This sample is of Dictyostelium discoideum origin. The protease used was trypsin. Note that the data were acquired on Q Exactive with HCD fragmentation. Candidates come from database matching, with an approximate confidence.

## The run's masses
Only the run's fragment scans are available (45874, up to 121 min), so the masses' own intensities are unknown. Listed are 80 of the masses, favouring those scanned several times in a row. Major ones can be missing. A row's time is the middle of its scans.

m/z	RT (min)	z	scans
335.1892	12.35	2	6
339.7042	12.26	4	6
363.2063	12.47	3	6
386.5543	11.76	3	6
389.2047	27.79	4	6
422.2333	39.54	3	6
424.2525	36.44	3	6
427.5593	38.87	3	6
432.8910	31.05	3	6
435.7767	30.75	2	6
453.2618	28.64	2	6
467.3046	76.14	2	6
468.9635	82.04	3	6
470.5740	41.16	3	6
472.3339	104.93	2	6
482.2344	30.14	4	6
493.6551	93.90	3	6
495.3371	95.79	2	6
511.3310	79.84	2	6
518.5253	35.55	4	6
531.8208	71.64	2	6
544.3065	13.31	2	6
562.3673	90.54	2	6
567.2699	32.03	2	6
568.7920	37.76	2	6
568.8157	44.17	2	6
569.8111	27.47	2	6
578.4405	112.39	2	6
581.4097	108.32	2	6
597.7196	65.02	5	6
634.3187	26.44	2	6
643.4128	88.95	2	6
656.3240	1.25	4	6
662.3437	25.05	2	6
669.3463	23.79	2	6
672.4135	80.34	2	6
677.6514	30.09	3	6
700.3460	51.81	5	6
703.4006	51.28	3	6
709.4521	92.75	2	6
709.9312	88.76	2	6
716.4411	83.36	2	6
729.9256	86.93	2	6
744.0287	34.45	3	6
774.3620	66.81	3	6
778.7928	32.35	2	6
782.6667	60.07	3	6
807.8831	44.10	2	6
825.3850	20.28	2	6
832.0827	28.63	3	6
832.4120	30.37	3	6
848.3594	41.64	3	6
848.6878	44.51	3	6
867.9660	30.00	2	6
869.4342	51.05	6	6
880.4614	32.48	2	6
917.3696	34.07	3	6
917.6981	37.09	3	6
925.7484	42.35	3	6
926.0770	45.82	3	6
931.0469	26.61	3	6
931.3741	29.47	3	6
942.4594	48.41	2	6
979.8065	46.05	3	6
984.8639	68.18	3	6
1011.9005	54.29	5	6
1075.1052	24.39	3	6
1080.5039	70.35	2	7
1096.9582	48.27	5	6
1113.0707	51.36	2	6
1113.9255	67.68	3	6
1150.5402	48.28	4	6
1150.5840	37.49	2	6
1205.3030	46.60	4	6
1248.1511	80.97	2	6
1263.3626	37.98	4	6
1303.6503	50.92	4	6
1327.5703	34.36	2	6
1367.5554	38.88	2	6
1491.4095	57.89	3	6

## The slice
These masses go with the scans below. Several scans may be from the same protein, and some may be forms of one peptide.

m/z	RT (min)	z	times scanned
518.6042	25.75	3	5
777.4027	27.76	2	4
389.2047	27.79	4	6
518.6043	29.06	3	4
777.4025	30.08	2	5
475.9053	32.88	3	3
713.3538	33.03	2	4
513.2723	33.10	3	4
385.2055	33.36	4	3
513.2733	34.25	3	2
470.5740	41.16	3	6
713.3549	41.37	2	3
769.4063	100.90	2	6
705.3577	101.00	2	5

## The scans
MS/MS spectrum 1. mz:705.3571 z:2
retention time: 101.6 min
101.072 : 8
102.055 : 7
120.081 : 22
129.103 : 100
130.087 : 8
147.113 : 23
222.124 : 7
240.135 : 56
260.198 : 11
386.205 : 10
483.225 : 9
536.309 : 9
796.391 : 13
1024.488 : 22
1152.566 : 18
Fragment annotation:
- 101.072: Q immonium
- 102.055: a_1
- 120.081: F immonium
- 129.103: y_1-H2O
- 130.087: y_1-NH3
- 147.113: y_1
- 240.135: b_2-H2O
- 260.198: y_2
- 386.205: b_3
- 483.225: b_4-H2O
- 536.309: y_4
- 796.391: y_6
- 1152.566: y_9
Likeliest peptide: EKQDLMEFEIK, probability 0.99
Protein: PH domain-containing protein DDB_G0275795 (DDB_G0275795, Q1ZXL0)

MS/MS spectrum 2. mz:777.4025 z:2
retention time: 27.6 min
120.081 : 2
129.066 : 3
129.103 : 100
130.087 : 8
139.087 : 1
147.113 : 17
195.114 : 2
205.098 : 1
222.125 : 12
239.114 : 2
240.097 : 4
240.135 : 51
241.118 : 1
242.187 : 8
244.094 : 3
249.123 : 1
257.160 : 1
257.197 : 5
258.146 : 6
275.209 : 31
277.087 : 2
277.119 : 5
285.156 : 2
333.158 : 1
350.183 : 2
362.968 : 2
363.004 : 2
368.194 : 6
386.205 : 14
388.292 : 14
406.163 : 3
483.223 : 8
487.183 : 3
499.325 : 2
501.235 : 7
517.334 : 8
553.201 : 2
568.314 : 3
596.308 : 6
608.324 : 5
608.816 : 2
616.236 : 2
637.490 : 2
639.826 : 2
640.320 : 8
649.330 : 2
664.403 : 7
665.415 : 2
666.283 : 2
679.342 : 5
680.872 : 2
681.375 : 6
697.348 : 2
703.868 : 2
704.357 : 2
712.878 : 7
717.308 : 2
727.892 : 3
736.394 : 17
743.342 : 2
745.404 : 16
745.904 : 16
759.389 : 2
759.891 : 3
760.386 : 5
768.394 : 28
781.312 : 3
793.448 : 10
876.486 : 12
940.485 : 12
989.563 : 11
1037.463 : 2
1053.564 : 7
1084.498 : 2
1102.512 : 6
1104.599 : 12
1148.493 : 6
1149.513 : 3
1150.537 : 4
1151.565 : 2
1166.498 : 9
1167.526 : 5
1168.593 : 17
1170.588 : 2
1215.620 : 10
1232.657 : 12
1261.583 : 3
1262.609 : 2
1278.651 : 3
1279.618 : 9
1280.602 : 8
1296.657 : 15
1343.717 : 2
Compared with scan 1, this peptide measures about 144.09 Da heavier. The peaks in common include that scan's b_3 and y_1. Shifted by that mass: scan 1's y_6 to 940.485 (y_7 here), y_9 to 1296.657 (y_10 here).
Fragment annotation:
- 120.081: F immonium
- 129.103: y_1-H2O
- 130.087: y_1-NH3
- 147.113: y_1
- 240.135: b_2-H2O
- 241.118: b_2-NH3
- 242.187: int. IK
- 244.094: int. QD
- 249.123: int. EF-CO
- 257.160: int. KQ
- 257.197: y_2-H2O
- 258.146: b_2
- 275.209: y_2
- 277.087: int. M[Oxidation]E
- 277.119: int. EF
- 368.194: b_3-H2O
- 386.205: b_3
- 388.292: y_3
- 406.163: int. EFE
- 483.223: b_4-H2O
- 499.325: y_4-H2O
- 501.235: b_4
- 517.334: y_4
- 553.201: int. M[Oxidation]EFE
- 596.308: b_5-H2O
- 639.826: y_10-H2O++
- 640.320: y_10-NH3++
- 664.403: y_5
- 703.868: y_11-H2O++
- 712.878: y_11++
- 743.342: b_6-H2O
- 745.404: parent-CH4SO++
- 745.904: parent-CH4SO++ M+1
- 768.394: parent-H2O++
- 793.448: y_6
- 876.486: y_7-CH4SO
- 940.485: y_7
- 1037.463: b_8
- 1053.564: y_8
- 1102.512: b_9-CH4SO
- 1104.599: y_9-CH4SO
- 1148.493: b_9-H2O
- 1151.565: y_9-NH3
- 1166.498: b_9
- 1168.593: y_9
- 1232.657: y_10-CH4SO
- 1261.583: b_10-H2O
- 1278.651: y_10-H2O
- 1279.618: y_10-NH3
- 1296.657: y_10
Likeliest peptide: EKQDLM[Oxidation]EFEIKK, probability 0.99
Protein: PH domain-containing protein DDB_G0275795 (DDB_G0275795, Q1ZXL0)

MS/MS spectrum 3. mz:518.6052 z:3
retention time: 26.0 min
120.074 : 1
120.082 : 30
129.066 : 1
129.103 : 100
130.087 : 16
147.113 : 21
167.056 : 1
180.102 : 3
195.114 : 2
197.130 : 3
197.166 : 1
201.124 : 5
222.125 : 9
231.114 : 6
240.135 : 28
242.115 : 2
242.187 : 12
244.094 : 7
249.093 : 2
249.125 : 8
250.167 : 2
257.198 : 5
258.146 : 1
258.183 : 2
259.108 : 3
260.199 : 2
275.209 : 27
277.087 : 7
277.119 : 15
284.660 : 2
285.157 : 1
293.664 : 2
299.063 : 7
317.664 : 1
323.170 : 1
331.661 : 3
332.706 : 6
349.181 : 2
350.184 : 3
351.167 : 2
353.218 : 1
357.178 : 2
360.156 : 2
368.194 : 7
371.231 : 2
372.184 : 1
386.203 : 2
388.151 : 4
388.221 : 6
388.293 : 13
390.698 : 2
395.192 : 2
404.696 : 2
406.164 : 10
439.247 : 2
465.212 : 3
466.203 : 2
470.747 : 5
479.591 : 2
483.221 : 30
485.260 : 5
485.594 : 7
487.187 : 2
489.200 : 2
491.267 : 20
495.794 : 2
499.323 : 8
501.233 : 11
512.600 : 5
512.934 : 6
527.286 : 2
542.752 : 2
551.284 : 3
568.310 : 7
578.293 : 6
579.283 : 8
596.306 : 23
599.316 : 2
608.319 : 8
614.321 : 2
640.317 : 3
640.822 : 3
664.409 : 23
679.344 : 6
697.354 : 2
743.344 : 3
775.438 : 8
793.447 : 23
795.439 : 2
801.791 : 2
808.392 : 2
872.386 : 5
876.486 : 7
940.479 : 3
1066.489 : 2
The same neutral mass as scan 2, at another charge, but 2 min earlier. Shared peaks include that scan's b_3, b_4, y_1, y_2, y_3, y_5, y_6 and y_7.
Fragment annotation:
- 120.082: F immonium
- 129.103: y_1-H2O
- 130.087: y_1-NH3
- 147.113: y_1
- 240.135: b_2-H2O
- 242.115: b_4-H2O++
- 242.187: int. IK
- 244.094: int. QD
- 249.093: int. M[Oxidation]E-CO
- 249.125: int. EF-CO
- 250.167: y_4-H2O++
- 257.198: y_2-H2O
- 258.146: b_2
- 258.183: y_2-NH3
- 259.108: int. EF-H2O
- 275.209: y_2
- 277.087: int. M[Oxidation]E
- 277.119: int. EF
- 332.706: y_5++
- 353.218: int. EIK-H2O
- 357.178: int. QDL
- 368.194: b_3-H2O
- 371.231: int. EIK
- 386.203: b_3
- 388.151: int. EFE-H2O
- 388.221: y_6-H2O++
- 388.293: y_3
- 406.164: int. EFE
- 470.747: y_7++
- 483.221: b_4-H2O
- 499.323: y_4-H2O
- 501.233: b_4
- 512.600: parent-H2O+++
- 512.934: parent-NH3+++
- 527.286: y_8++
- 596.306: b_5-H2O
- 614.321: b_5
- 640.317: y_10-NH3++
- 640.822: y_10-NH3++ M+1
- 664.409: y_5
- 697.354: b_6-CH4SO
- 743.344: b_6-H2O
- 775.438: y_6-H2O
- 793.447: y_6
- 872.386: b_7-H2O
- 876.486: y_7-CH4SO
- 940.479: y_7
Likeliest peptide: EKQDLM[Oxidation]EFEIKK, probability 0.99
Protein: PH domain-containing protein DDB_G0275795 (DDB_G0275795, Q1ZXL0)

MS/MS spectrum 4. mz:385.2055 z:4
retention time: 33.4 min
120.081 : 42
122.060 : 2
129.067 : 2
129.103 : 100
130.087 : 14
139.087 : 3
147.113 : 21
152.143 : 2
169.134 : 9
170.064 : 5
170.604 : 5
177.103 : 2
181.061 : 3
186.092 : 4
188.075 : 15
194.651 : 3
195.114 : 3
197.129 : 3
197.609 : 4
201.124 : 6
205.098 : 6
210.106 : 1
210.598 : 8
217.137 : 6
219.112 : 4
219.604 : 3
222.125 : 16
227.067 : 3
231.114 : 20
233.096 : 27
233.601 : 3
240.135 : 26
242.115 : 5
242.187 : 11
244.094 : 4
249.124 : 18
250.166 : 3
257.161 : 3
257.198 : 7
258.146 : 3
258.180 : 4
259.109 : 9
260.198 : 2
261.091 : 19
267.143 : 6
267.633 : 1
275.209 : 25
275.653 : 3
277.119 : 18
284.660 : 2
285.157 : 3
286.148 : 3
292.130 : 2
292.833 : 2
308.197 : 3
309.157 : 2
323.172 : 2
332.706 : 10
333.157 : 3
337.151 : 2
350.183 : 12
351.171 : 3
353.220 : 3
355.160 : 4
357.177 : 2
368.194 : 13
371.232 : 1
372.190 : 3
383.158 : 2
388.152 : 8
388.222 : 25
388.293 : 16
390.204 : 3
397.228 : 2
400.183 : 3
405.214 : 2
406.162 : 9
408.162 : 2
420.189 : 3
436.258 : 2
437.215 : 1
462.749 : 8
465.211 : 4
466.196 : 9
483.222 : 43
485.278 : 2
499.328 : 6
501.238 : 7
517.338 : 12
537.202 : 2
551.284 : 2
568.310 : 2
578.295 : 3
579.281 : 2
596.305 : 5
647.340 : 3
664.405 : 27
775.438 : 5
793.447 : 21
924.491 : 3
Against scan 2, this peptide measures about 16.00 Da lighter. Recurring here: scan 2's b_2, y_1, y_2, y_3, y_4, y_5 and y_6. Moved by the same mass: that scan's y_7 to 924.491.
Fragment annotation:
- 120.081: F immonium
- 129.103: y_1-H2O
- 130.087: y_1-NH3
- 147.113: y_1
- 194.651: y_3++
- 233.096: int. ME-CO
- 240.135: b_2-H2O
- 242.115: b_4-H2O++
- 242.187: int. IK
- 244.094: int. QD
- 249.124: int. EF-CO
- 250.166: y_4-H2O++
- 257.161: int. KQ
- 257.198: y_2-H2O
- 258.146: b_2
- 258.180: y_2-NH3
- 259.109: int. EF-H2O
- 261.091: int. ME
- 275.209: y_2
- 277.119: int. EF
- 332.706: y_5++
- 353.220: int. EIK-H2O
- 357.177: int. QDL
- 368.194: b_3-H2O
- 371.232: int. EIK
- 372.190: int. KQD
- 388.152: int. EFE-H2O
- 388.222: y_6-H2O++
- 388.293: y_3
- 390.204: int. FEI
- 397.228: y_6++
- 406.162: int. EFE
- 408.162: int. MEF
- 462.749: y_7++
- 483.222: b_4-H2O
- 499.328: y_4-H2O
- 517.338: y_4
- 537.202: int. MEFE
- 596.305: b_5-H2O
- 664.405: y_5
- 775.438: y_6-H2O
- 793.447: y_6
- 924.491: y_7
Likeliest peptide: EKQDLMEFEIKK, probability 0.99
Protein: PH domain-containing protein DDB_G0275795 (DDB_G0275795, Q1ZXL0)

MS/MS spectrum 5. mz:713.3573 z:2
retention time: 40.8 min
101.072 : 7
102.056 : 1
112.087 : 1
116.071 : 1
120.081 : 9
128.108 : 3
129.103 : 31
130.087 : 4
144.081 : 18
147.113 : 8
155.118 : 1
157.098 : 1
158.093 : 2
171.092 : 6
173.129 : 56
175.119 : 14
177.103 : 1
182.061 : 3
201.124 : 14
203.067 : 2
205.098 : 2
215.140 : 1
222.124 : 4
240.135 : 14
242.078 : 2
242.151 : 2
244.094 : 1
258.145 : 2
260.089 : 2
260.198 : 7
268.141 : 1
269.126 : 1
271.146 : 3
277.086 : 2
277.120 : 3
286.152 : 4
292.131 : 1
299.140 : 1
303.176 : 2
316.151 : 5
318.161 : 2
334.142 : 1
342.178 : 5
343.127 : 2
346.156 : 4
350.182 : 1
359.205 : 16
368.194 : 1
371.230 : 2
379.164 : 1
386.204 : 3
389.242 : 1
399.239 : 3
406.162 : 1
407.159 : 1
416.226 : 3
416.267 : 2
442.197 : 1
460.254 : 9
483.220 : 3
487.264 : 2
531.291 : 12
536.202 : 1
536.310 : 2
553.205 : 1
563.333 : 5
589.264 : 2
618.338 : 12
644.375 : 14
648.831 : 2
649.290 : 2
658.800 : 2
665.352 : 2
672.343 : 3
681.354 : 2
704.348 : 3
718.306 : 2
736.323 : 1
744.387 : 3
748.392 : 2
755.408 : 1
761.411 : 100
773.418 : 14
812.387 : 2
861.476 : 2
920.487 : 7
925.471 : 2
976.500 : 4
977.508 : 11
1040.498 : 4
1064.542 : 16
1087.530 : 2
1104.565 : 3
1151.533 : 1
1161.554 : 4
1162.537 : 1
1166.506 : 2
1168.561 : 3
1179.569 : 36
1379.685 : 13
Against scan 1, the neutral mass is about 16.00 Da heavier. Shared peaks include scan 1's b_3, y_1, y_2 and y_4. Shifted by that mass: scan 1's y_6 to 812.387, y_9 to 1168.561.
Fragment annotation:
- 101.072: Q immonium
- 102.056: a_1
- 120.081: F immonium
- 129.103: y_1-H2O
- 130.087: y_1-NH3
- 147.113: y_1
- 240.135: b_2-H2O
- 258.145: b_2
- 260.198: y_2
- 368.194: b_3-H2O
- 371.230: y_3-H2O
- 386.204: b_3
- 389.242: y_3
- 483.220: b_4-H2O
- 536.310: y_4
- 648.831: y_10++
- 665.352: y_5
- 681.354: parent-CH4SO++
- 704.348: parent-H2O++
- 748.392: y_6-CH4SO
- 812.387: y_6
- 861.476: y_7-CH4SO
- 925.471: y_7
- 976.500: y_8-CH4SO
- 1040.498: y_8
- 1104.565: y_9-CH4SO
- 1151.533: y_9-NH3
- 1166.506: b_9
- 1168.561: y_9
Likeliest peptide: EKQDLM[Oxidation]EFEIK, probability 0.90
Protein: PH domain-containing protein DDB_G0275795 (DDB_G0275795, Q1ZXL0)

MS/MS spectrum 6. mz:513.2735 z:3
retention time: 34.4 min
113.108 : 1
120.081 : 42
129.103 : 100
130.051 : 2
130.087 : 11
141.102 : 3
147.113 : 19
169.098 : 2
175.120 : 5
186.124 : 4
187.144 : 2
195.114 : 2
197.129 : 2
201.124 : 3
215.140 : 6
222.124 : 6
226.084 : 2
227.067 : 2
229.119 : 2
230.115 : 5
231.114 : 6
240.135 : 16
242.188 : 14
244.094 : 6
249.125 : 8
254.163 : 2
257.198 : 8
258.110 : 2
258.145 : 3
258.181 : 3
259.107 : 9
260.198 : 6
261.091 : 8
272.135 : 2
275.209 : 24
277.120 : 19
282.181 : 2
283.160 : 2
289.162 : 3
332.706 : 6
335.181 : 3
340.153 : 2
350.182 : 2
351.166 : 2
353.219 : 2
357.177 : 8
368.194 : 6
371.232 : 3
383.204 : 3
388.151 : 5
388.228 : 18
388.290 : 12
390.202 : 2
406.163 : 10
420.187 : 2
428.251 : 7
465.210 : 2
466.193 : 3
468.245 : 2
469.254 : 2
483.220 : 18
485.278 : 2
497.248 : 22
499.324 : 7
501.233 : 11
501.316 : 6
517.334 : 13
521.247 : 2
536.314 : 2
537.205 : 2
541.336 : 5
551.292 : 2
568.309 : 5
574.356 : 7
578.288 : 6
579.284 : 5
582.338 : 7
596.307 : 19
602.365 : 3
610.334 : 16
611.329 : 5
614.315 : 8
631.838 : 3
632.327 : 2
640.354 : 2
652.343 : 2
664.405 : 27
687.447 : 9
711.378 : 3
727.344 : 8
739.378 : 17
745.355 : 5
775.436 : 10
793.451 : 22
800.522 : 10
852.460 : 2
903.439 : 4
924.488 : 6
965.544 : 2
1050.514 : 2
The same neutral mass as scan 4, in a different charge state. Shared peaks include scan 4's y_1, y_2, y_3, y_4, y_5, y_5++, y_6 and y_7.
Fragment annotation:
- 120.081: F immonium
- 129.103: y_1-H2O
- 130.087: y_1-NH3
- 147.113: y_1
- 201.124: int. DL-CO
- 229.119: int. DL
- 240.135: b_2-H2O
- 242.188: int. IK
- 244.094: int. QD
- 249.125: int. EF-CO
- 257.198: y_2-H2O
- 258.145: b_2
- 258.181: y_2-NH3
- 259.107: int. EF-H2O
- 261.091: int. ME
- 275.209: y_2
- 277.120: int. EF
- 332.706: y_5++
- 353.219: int. EIK-H2O
- 357.177: int. QDL
- 368.194: b_3-H2O
- 371.232: int. EIK
- 388.151: int. EFE-H2O
- 388.228: y_6-H2O++
- 388.290: y_3
- 390.202: int. FEI
- 406.163: int. EFE
- 483.220: b_4-H2O
- 499.324: y_4-H2O
- 501.233: b_4
- 517.334: y_4
- 521.247: int. LMEF
- 537.205: int. MEFE
- 596.307: b_5-H2O
- 614.315: b_5
- 631.838: y_10-H2O++
- 632.327: y_10-NH3++
- 664.405: y_5
- 727.344: b_6-H2O
- 745.355: b_6
- 775.436: y_6-H2O
- 793.451: y_6
- 924.488: y_7
Likeliest peptide: EKQDLMEFEIKK, probability 0.99
Protein: PH domain-containing protein DDB_G0275795 (DDB_G0275795, Q1ZXL0)

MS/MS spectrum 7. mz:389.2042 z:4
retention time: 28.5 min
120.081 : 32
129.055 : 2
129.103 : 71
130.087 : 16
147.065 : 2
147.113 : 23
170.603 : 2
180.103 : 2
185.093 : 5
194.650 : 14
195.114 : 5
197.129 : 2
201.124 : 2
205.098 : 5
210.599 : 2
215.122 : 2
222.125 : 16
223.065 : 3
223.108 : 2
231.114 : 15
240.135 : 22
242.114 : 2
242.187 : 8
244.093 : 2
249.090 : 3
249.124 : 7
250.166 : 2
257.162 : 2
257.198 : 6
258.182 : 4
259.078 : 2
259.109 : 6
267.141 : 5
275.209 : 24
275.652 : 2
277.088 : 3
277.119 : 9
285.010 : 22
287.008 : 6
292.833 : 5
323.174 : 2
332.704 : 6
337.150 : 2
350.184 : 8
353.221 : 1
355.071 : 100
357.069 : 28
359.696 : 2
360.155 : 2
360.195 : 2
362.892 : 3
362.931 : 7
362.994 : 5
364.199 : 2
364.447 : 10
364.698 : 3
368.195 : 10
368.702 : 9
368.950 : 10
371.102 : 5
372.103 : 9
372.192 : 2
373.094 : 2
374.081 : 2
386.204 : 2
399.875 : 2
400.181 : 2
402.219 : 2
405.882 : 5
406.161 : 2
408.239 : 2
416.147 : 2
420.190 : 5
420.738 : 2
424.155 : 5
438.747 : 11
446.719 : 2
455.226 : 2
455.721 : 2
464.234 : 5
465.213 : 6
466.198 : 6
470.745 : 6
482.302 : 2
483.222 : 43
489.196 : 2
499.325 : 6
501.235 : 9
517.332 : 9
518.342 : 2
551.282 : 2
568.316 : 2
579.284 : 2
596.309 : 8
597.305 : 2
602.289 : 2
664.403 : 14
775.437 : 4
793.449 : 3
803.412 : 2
Same neutral mass as scan 2, in a different charge state. The peaks in common include that scan's b_3, b_4, y_1, y_2, y_4, y_5 and y_6.
Fragment annotation:
- 120.081: F immonium
- 129.103: y_1-H2O
- 130.087: y_1-NH3
- 147.113: y_1
- 185.093: b_3-NH3++
- 194.650: y_3++
- 240.135: b_2-H2O
- 242.114: b_4-H2O++
- 250.166: y_4-H2O++
- 257.198: y_2-H2O
- 258.182: y_2-NH3
- 275.209: y_2
- 332.704: y_5++
- 368.195: b_3-H2O
- 386.204: b_3
- 406.161: int. EFE
- 424.155: int. M[Oxidation]EF
- 438.747: y_7-CH4SO++
- 470.745: y_7++
- 483.222: b_4-H2O
- 499.325: y_4-H2O
- 501.235: b_4
- 517.332: y_4
- 596.309: b_5-H2O
- 664.403: y_5
- 775.437: y_6-H2O
- 793.449: y_6
Likeliest peptide: EKQDLM[Oxidation]EFEIKK, probability 0.99
Protein: PH domain-containing protein DDB_G0275795 (DDB_G0275795, Q1ZXL0)

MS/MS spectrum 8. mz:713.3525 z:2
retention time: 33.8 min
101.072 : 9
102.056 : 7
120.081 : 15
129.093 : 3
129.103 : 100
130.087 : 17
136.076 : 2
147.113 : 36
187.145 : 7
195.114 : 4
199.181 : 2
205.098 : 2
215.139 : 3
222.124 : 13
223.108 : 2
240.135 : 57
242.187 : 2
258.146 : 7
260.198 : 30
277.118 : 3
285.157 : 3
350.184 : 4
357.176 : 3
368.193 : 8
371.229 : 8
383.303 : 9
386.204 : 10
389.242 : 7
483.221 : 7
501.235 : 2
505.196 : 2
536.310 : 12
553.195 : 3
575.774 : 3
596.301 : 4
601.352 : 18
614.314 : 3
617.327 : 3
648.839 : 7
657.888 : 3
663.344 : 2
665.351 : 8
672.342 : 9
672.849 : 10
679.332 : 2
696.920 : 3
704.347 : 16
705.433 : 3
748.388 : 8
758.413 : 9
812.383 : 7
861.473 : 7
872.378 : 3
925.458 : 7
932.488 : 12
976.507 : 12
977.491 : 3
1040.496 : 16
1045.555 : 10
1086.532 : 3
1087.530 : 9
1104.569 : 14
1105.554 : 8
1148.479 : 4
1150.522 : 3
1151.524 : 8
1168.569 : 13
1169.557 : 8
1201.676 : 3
Same precursor as scan 5, but 7 min earlier. The peaks in common include scan 5's y_3, y_4, y_5, y_6, y_7, y_8, y_9 and y_10++.
Fragment annotation:
- 101.072: Q immonium
- 102.056: a_1
- 120.081: F immonium
- 129.103: y_1-H2O
- 130.087: y_1-NH3
- 147.113: y_1
- 240.135: b_2-H2O
- 242.187: y_2-H2O
- 258.146: b_2
- 260.198: y_2
- 277.118: int. EF
- 357.176: int. QDL
- 368.193: b_3-H2O
- 371.229: y_3-H2O
- 386.204: b_3
- 389.242: y_3
- 483.221: b_4-H2O
- 501.235: b_4
- 505.196: int. DLM[Oxidation]E
- 536.310: y_4
- 553.195: int. M[Oxidation]EFE
- 575.774: y_9-H2O++
- 596.301: b_5-H2O
- 614.314: b_5
- 648.839: y_10++
- 665.351: y_5
- 704.347: parent-H2O++
- 748.388: y_6-CH4SO
- 812.383: y_6
- 861.473: y_7-CH4SO
- 872.378: b_7-H2O
- 925.458: y_7
- 976.507: y_8-CH4SO
- 1040.496: y_8
- 1148.479: b_9-H2O
- 1150.522: y_9-H2O
- 1151.524: y_9-NH3
- 1168.569: y_9
Likeliest peptide: EKQDLM[Oxidation]EFEIK, probability 0.99
Protein: PH domain-containing protein DDB_G0275795 (DDB_G0275795, Q1ZXL0)

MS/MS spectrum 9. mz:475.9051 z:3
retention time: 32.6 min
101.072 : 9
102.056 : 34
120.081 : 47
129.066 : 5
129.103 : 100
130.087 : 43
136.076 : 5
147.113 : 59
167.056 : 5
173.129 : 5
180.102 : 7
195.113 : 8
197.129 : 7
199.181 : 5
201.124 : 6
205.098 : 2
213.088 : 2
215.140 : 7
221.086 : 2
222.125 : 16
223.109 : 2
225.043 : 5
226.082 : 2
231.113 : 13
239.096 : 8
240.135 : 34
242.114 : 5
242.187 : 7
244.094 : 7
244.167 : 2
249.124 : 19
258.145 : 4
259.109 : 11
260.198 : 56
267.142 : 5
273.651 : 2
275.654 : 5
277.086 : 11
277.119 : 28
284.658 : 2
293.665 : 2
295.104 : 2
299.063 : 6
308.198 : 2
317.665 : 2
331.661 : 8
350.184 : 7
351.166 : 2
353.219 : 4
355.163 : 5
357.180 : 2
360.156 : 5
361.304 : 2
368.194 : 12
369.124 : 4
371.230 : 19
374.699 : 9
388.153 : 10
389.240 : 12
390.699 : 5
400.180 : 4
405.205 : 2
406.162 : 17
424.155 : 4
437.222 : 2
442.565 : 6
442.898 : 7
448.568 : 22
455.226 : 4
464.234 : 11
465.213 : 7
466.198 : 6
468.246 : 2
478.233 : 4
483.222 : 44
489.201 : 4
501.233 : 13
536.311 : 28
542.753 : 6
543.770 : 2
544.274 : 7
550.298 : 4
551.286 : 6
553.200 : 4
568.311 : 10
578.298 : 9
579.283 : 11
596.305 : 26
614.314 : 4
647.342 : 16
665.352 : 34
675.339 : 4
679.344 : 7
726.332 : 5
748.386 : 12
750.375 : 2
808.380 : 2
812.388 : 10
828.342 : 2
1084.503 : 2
The same neutral mass as scan 8, at another charge. Recurring here: scan 8's b_4, b_5, y_1, y_2, y_3, y_4, y_5 and y_6.
Fragment annotation:
- 101.072: Q immonium
- 102.056: a_1
- 120.081: F immonium
- 129.103: y_1-H2O
- 130.087: y_1-NH3
- 147.113: y_1
- 240.135: b_2-H2O
- 242.114: b_4-H2O++
- 242.187: y_2-H2O
- 244.094: int. QD
- 249.124: int. EF-CO
- 258.145: b_2
- 259.109: int. EF-H2O
- 260.198: y_2
- 277.086: int. M[Oxidation]E
- 277.119: int. EF
- 357.180: int. QDL
- 368.194: b_3-H2O
- 371.230: y_3-H2O
- 388.153: int. EFE-H2O
- 389.240: y_3
- 406.162: int. EFE
- 424.155: int. M[Oxidation]EF
- 483.222: b_4-H2O
- 501.233: b_4
- 536.311: y_4
- 553.200: int. M[Oxidation]EFE
- 596.305: b_5-H2O
- 614.314: b_5
- 647.342: y_5-H2O
- 665.352: y_5
- 748.386: y_6-CH4SO
- 812.388: y_6
Likeliest peptide: EKQDLM[Oxidation]EFEIK, probability 0.99
Protein: PH domain-containing protein DDB_G0275795 (DDB_G0275795, Q1ZXL0)

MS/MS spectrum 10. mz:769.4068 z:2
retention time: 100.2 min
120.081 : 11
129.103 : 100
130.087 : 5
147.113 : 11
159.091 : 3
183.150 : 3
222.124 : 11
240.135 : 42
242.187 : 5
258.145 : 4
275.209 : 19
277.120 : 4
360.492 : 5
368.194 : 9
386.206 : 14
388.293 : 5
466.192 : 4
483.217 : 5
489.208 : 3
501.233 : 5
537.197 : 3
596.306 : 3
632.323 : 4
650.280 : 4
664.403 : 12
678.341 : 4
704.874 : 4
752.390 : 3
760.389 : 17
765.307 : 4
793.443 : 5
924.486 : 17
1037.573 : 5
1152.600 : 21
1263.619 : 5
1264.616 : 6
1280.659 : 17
Same neutral mass as scan 6, at another charge, but 66 min later. Recurring here: that scan's b_2, b_4, y_1, y_2, y_3, y_5, y_6 and y_7.
Fragment annotation:
- 120.081: F immonium
- 129.103: y_1-H2O
- 130.087: y_1-NH3
- 147.113: y_1
- 240.135: b_2-H2O
- 242.187: int. IK
- 258.145: b_2
- 275.209: y_2
- 277.120: int. EF
- 368.194: b_3-H2O
- 386.206: b_3
- 388.293: y_3
- 483.217: b_4-H2O
- 501.233: b_4
- 596.306: b_5-H2O
- 632.323: y_10-NH3++
- 664.403: y_5
- 704.874: y_11++
- 760.389: parent-H2O++
- 793.443: y_6
- 924.486: y_7
- 1037.573: y_8
- 1152.600: y_9
- 1263.619: y_10-NH3
- 1264.616: y_10-NH3 M+1
- 1280.659: y_10
Likeliest peptide: EKQDLMEFEIKK, probability 0.99
Protein: PH domain-containing protein DDB_G0275795 (DDB_G0275795, Q1ZXL0)

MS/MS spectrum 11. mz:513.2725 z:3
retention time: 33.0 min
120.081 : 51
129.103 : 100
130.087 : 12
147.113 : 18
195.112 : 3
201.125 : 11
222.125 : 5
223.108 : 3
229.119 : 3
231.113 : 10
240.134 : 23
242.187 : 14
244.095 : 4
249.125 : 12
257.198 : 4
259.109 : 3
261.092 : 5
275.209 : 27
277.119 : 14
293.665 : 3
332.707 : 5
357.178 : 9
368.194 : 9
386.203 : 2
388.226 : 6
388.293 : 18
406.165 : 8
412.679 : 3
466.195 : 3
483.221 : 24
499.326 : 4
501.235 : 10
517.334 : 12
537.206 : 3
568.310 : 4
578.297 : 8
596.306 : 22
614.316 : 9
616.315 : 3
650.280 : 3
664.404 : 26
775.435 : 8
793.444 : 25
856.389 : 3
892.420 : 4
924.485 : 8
The same neutral mass as scan 4, at another charge and at about the same time. The peaks in common include scan 4's y_1, y_2, y_3, y_4, y_5, y_5++, y_6 and y_7.
Fragment annotation:
- 120.081: F immonium
- 129.103: y_1-H2O
- 130.087: y_1-NH3
- 147.113: y_1
- 201.125: int. DL-CO
- 229.119: int. DL
- 240.134: b_2-H2O
- 242.187: int. IK
- 244.095: int. QD
- 249.125: int. EF-CO
- 257.198: y_2-H2O
- 259.109: int. EF-H2O
- 261.092: int. ME
- 275.209: y_2
- 277.119: int. EF
- 332.707: y_5++
- 357.178: int. QDL
- 368.194: b_3-H2O
- 386.203: b_3
- 388.226: y_6-H2O++
- 388.293: y_3
- 406.165: int. EFE
- 483.221: b_4-H2O
- 499.326: y_4-H2O
- 501.235: b_4
- 517.334: y_4
- 537.206: int. MEFE
- 596.306: b_5-H2O
- 614.316: b_5
- 664.404: y_5
- 775.435: y_6-H2O
- 793.444: y_6
- 856.389: b_7-H2O
- 924.485: y_7
Likeliest peptide: EKQDLMEFEIKK, probability 0.99
Protein: PH domain-containing protein DDB_G0275795 (DDB_G0275795, Q1ZXL0)

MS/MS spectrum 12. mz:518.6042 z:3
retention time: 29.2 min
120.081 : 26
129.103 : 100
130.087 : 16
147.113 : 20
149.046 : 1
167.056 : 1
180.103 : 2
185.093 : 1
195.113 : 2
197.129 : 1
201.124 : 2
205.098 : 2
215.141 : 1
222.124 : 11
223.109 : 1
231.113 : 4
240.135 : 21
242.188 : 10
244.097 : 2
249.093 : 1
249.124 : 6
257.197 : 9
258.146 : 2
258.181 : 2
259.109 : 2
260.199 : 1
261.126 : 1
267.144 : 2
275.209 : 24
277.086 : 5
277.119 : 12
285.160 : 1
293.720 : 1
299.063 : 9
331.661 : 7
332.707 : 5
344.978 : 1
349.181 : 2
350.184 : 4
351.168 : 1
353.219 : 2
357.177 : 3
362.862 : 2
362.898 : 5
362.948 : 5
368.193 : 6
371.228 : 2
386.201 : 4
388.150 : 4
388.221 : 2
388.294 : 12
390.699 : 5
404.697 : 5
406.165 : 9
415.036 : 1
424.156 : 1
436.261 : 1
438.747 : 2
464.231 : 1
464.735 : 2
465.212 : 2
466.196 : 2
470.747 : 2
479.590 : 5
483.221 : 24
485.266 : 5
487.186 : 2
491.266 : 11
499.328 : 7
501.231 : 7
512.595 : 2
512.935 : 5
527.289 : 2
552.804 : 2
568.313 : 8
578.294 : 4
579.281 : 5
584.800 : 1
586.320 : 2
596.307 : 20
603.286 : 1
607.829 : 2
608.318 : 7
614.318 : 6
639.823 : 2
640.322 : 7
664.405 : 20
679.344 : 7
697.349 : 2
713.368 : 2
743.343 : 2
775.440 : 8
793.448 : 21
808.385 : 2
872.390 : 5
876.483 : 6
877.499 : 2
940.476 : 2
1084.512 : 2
The same neutral mass as scan 2, in a different charge state, but 2 min later. The peaks in common include scan 2's b_3, b_4, y_1, y_2, y_3, y_5, y_6 and y_7.
Fragment annotation:
- 120.081: F immonium
- 129.103: y_1-H2O
- 130.087: y_1-NH3
- 147.113: y_1
- 185.093: b_3-NH3++
- 240.135: b_2-H2O
- 242.188: int. IK
- 249.093: int. M[Oxidation]E-CO
- 249.124: int. EF-CO
- 257.197: y_2-H2O
- 258.146: b_2
- 258.181: y_2-NH3
- 259.109: int. EF-H2O
- 261.126: int. LM[Oxidation]
- 275.209: y_2
- 277.086: int. M[Oxidation]E
- 277.119: int. EF
- 332.707: y_5++
- 353.219: int. EIK-H2O
- 357.177: int. QDL
- 368.193: b_3-H2O
- 371.228: int. EIK
- 386.201: b_3
- 388.150: int. EFE-H2O
- 388.221: y_6-H2O++
- 388.294: y_3
- 406.165: int. EFE
- 424.156: int. M[Oxidation]EF
- 438.747: y_7-CH4SO++
- 470.747: y_7++
- 483.221: b_4-H2O
- 499.328: y_4-H2O
- 501.231: b_4
- 512.595: parent-H2O+++
- 527.289: y_8++
- 552.804: y_9-CH4SO++
- 584.800: y_9++
- 586.320: a_5
- 596.307: b_5-H2O
- 614.318: b_5
- 639.823: y_10-H2O++
- 640.322: y_10-NH3++
- 664.405: y_5
- 697.349: b_6-CH4SO
- 743.343: b_6-H2O
- 775.440: y_6-H2O
- 793.448: y_6
- 872.390: b_7-H2O
- 876.483: y_7-CH4SO
- 940.476: y_7
Likeliest peptide: EKQDLM[Oxidation]EFEIKK, probability 0.99
Protein: PH domain-containing protein DDB_G0275795 (DDB_G0275795, Q1ZXL0)

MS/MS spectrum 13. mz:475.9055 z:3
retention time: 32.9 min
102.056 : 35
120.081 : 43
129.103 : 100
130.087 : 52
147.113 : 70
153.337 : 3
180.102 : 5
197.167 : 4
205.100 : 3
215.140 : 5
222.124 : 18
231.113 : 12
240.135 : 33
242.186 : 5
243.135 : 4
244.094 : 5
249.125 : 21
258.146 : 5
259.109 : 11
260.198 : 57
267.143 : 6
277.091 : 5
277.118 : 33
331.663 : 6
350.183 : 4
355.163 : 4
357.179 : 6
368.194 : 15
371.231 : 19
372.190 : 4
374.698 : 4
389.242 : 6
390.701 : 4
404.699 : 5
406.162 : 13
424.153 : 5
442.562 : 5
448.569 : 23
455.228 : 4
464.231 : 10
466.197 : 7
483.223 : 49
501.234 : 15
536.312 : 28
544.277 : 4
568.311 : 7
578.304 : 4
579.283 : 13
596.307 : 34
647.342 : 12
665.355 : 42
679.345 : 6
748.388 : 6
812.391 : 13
The same precursor as scan 9 and at about the same time. The peaks in common include that scan's b_2, b_4, y_1, y_2, y_3, y_4, y_5 and y_6.
Fragment annotation:
- 102.056: a_1
- 120.081: F immonium
- 129.103: y_1-H2O
- 130.087: y_1-NH3
- 147.113: y_1
- 215.140: int. EI-CO
- 240.135: b_2-H2O
- 242.186: y_2-H2O
- 243.135: int. EI
- 244.094: int. QD
- 249.125: int. EF-CO
- 258.146: b_2
- 259.109: int. EF-H2O
- 260.198: y_2
- 277.118: int. EF
- 357.179: int. QDL
- 368.194: b_3-H2O
- 371.231: y_3-H2O
- 372.190: int. KQD
- 389.242: y_3
- 406.162: int. EFE
- 483.223: b_4-H2O
- 501.234: b_4
- 536.312: y_4
- 596.307: b_5-H2O
- 647.342: y_5-H2O
- 665.355: y_5
- 748.388: y_6-CH4SO
- 812.391: y_6
Likeliest peptide: EKQDLM[Oxidation]EFEIK, probability 0.99
Protein: PH domain-containing protein DDB_G0275795 (DDB_G0275795, Q1ZXL0)

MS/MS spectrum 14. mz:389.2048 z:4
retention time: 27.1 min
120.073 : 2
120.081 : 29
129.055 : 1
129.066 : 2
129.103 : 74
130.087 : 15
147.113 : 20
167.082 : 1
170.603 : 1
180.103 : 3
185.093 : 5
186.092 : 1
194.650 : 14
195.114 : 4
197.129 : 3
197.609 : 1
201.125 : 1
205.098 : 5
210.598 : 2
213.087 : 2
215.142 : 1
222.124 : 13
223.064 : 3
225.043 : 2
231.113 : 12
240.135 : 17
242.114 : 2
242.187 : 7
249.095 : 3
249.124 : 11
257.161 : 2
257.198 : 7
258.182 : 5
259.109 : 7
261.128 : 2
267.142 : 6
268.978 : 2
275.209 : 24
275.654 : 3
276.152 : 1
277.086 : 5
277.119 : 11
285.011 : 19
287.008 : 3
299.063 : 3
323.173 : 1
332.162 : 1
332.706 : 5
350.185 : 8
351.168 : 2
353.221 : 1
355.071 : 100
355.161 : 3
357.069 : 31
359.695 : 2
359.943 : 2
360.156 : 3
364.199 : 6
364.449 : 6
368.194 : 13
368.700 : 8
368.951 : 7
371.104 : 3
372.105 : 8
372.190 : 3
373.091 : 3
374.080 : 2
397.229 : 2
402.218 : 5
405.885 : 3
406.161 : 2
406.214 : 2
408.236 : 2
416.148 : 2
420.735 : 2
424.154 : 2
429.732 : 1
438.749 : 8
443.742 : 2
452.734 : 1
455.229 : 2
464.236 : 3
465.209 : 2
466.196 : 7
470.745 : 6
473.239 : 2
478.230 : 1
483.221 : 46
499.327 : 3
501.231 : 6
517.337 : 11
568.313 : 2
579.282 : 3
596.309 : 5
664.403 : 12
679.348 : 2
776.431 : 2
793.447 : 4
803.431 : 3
The same neutral mass as scan 2, at another charge. Shared peaks include that scan's b_4, y_1, y_2, y_4, y_5 and y_6.
Fragment annotation:
- 120.081: F immonium
- 129.103: y_1-H2O
- 130.087: y_1-NH3
- 147.113: y_1
- 185.093: b_3-NH3++
- 194.650: y_3++
- 240.135: b_2-H2O
- 242.114: b_4-H2O++
- 257.198: y_2-H2O
- 258.182: y_2-NH3
- 275.209: y_2
- 332.706: y_5++
- 368.194: b_3-H2O
- 372.190: int. KQD
- 397.229: y_6++
- 406.161: int. EFE
- 424.154: int. M[Oxidation]EF
- 438.749: y_7-CH4SO++
- 470.745: y_7++
- 473.239: a_4
- 483.221: b_4-H2O
- 499.327: y_4-H2O
- 501.231: b_4
- 517.337: y_4
- 596.309: b_5-H2O
- 664.403: y_5
- 793.447: y_6
Likeliest peptide: EKQDLM[Oxidation]EFEIKK, probability 0.99
Protein: PH domain-containing protein DDB_G0275795 (DDB_G0275795, Q1ZXL0)

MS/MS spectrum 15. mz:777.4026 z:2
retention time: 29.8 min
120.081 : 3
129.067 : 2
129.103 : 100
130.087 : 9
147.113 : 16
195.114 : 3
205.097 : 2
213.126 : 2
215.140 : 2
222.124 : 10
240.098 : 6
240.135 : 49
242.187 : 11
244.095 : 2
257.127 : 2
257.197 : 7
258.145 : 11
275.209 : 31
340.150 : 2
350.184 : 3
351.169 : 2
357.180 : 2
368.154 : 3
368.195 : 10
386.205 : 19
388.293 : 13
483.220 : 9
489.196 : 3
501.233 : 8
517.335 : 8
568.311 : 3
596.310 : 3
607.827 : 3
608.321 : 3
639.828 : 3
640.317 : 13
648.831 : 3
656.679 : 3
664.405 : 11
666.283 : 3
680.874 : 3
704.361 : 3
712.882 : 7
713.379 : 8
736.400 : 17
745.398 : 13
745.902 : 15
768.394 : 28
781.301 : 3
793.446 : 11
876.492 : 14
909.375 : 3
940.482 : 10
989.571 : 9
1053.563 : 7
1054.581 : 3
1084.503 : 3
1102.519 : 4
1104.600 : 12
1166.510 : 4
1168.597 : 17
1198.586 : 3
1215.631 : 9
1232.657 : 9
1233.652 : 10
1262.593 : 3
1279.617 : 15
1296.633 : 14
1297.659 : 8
The same neutral mass as scan 12, in a different charge state. Shared peaks include scan 12's b_3, b_4, y_1, y_2, y_3, y_5, y_6 and y_7.
Fragment annotation:
- 120.081: F immonium
- 129.103: y_1-H2O
- 130.087: y_1-NH3
- 147.113: y_1
- 240.135: b_2-H2O
- 242.187: int. IK
- 244.095: int. QD
- 257.197: y_2-H2O
- 258.145: b_2
- 275.209: y_2
- 357.180: int. QDL
- 368.195: b_3-H2O
- 386.205: b_3
- 388.293: y_3
- 483.220: b_4-H2O
- 501.233: b_4
- 517.335: y_4
- 596.310: b_5-H2O
- 639.828: y_10-H2O++
- 640.317: y_10-NH3++
- 648.831: y_10++
- 664.405: y_5
- 680.874: y_11-CH4SO++
- 704.361: y_11-NH3++
- 712.882: y_11++
- 713.379: y_11++ M+1
- 745.398: parent-CH4SO++
- 745.902: parent-CH4SO++ M+1
- 768.394: parent-H2O++
- 793.446: y_6
- 940.482: y_7
- 989.571: y_8-CH4SO
- 1053.563: y_8
- 1104.600: y_9-CH4SO
- 1166.510: b_9
- 1168.597: y_9
- 1232.657: y_10-CH4SO
- 1233.652: y_10-CH4SO M+1
- 1279.617: y_10-NH3
Likeliest peptide: EKQDLM[Oxidation]EFEIKK, probability 0.99
Protein: PH domain-containing protein DDB_G0275795 (DDB_G0275795, Q1ZXL0)

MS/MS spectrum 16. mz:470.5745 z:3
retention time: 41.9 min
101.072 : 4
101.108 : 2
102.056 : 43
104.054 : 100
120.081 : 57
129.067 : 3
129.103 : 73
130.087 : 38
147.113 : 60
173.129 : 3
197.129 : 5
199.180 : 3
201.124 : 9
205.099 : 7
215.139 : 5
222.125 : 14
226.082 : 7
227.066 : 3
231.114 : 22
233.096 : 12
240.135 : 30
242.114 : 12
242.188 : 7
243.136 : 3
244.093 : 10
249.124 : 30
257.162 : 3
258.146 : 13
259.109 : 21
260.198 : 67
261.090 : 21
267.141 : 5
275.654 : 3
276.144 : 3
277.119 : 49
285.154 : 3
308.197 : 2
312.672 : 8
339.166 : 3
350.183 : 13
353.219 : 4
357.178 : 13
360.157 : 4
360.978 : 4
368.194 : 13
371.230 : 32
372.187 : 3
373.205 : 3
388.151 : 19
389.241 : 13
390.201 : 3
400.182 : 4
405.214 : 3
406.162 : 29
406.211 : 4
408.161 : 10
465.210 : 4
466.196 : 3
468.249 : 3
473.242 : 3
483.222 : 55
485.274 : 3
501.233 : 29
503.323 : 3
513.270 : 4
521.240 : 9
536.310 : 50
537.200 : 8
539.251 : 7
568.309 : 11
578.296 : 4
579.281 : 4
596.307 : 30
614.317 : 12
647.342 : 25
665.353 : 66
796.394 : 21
Same neutral mass as scan 1, in a different charge state, but 60 min earlier. The peaks in common include scan 1's y_1, y_2, y_4 and y_6.
Fragment annotation:
- 101.072: Q immonium
- 101.108: K immonium
- 102.056: a_1
- 104.054: M immonium
- 120.081: F immonium
- 129.103: y_1-H2O
- 130.087: y_1-NH3
- 147.113: y_1
- 215.139: int. EI-CO
- 233.096: int. ME-CO
- 240.135: b_2-H2O
- 242.114: b_4-H2O++
- 242.188: y_2-H2O
- 243.136: int. EI
- 244.093: int. QD
- 249.124: int. EF-CO
- 257.162: int. KQ
- 258.146: b_2
- 259.109: int. EF-H2O
- 260.198: y_2
- 261.090: int. ME
- 277.119: int. EF
- 357.178: int. QDL
- 360.157: int. DLM
- 368.194: b_3-H2O
- 371.230: y_3-H2O
- 372.187: int. KQD
- 388.151: int. EFE-H2O
- 389.241: y_3
- 390.201: int. FEI
- 406.162: int. EFE
- 408.161: int. MEF
- 483.222: b_4-H2O
- 485.274: int. KQDL
- 501.233: b_4
- 536.310: y_4
- 537.200: int. MEFE
- 596.307: b_5-H2O
- 614.317: b_5
- 647.342: y_5-H2O
- 665.353: y_5
- 796.394: y_6
Likeliest peptide: EKQDLMEFEIK, probability 0.99
Protein: PH domain-containing protein DDB_G0275795 (DDB_G0275795, Q1ZXL0)

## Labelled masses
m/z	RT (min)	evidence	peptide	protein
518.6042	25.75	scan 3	EKQDLM[Oxidation]EFEIKK	DDB_G0275795
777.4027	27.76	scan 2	EKQDLM[Oxidation]EFEIKK	DDB_G0275795
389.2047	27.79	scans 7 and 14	EKQDLM[Oxidation]EFEIKK	DDB_G0275795
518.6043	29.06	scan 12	EKQDLM[Oxidation]EFEIKK	DDB_G0275795
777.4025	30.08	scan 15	EKQDLM[Oxidation]EFEIKK	DDB_G0275795
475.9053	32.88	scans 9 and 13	EKQDLM[Oxidation]EFEIK	DDB_G0275795
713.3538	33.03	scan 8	EKQDLM[Oxidation]EFEIK	DDB_G0275795
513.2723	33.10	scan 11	EKQDLMEFEIKK	DDB_G0275795
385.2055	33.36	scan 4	EKQDLMEFEIKK	DDB_G0275795
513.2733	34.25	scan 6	EKQDLMEFEIKK	DDB_G0275795
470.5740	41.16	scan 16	EKQDLMEFEIK	DDB_G0275795
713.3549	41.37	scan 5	EKQDLM[Oxidation]EFEIK	DDB_G0275795
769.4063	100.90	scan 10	EKQDLMEFEIKK	DDB_G0275795
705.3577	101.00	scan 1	EKQDLMEFEIK	DDB_G0275795

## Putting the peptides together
- Scans 1, 2, 3, 4, 5, 6, 7, 8, 9, 10, 11, 12, 13, 14, 15 and 16: 2 peptides of PH domain-containing protein DDB_G0275795 (DDB_G0275795, Q1ZXL0). These scans cover residues 496-507 of its 808 residues.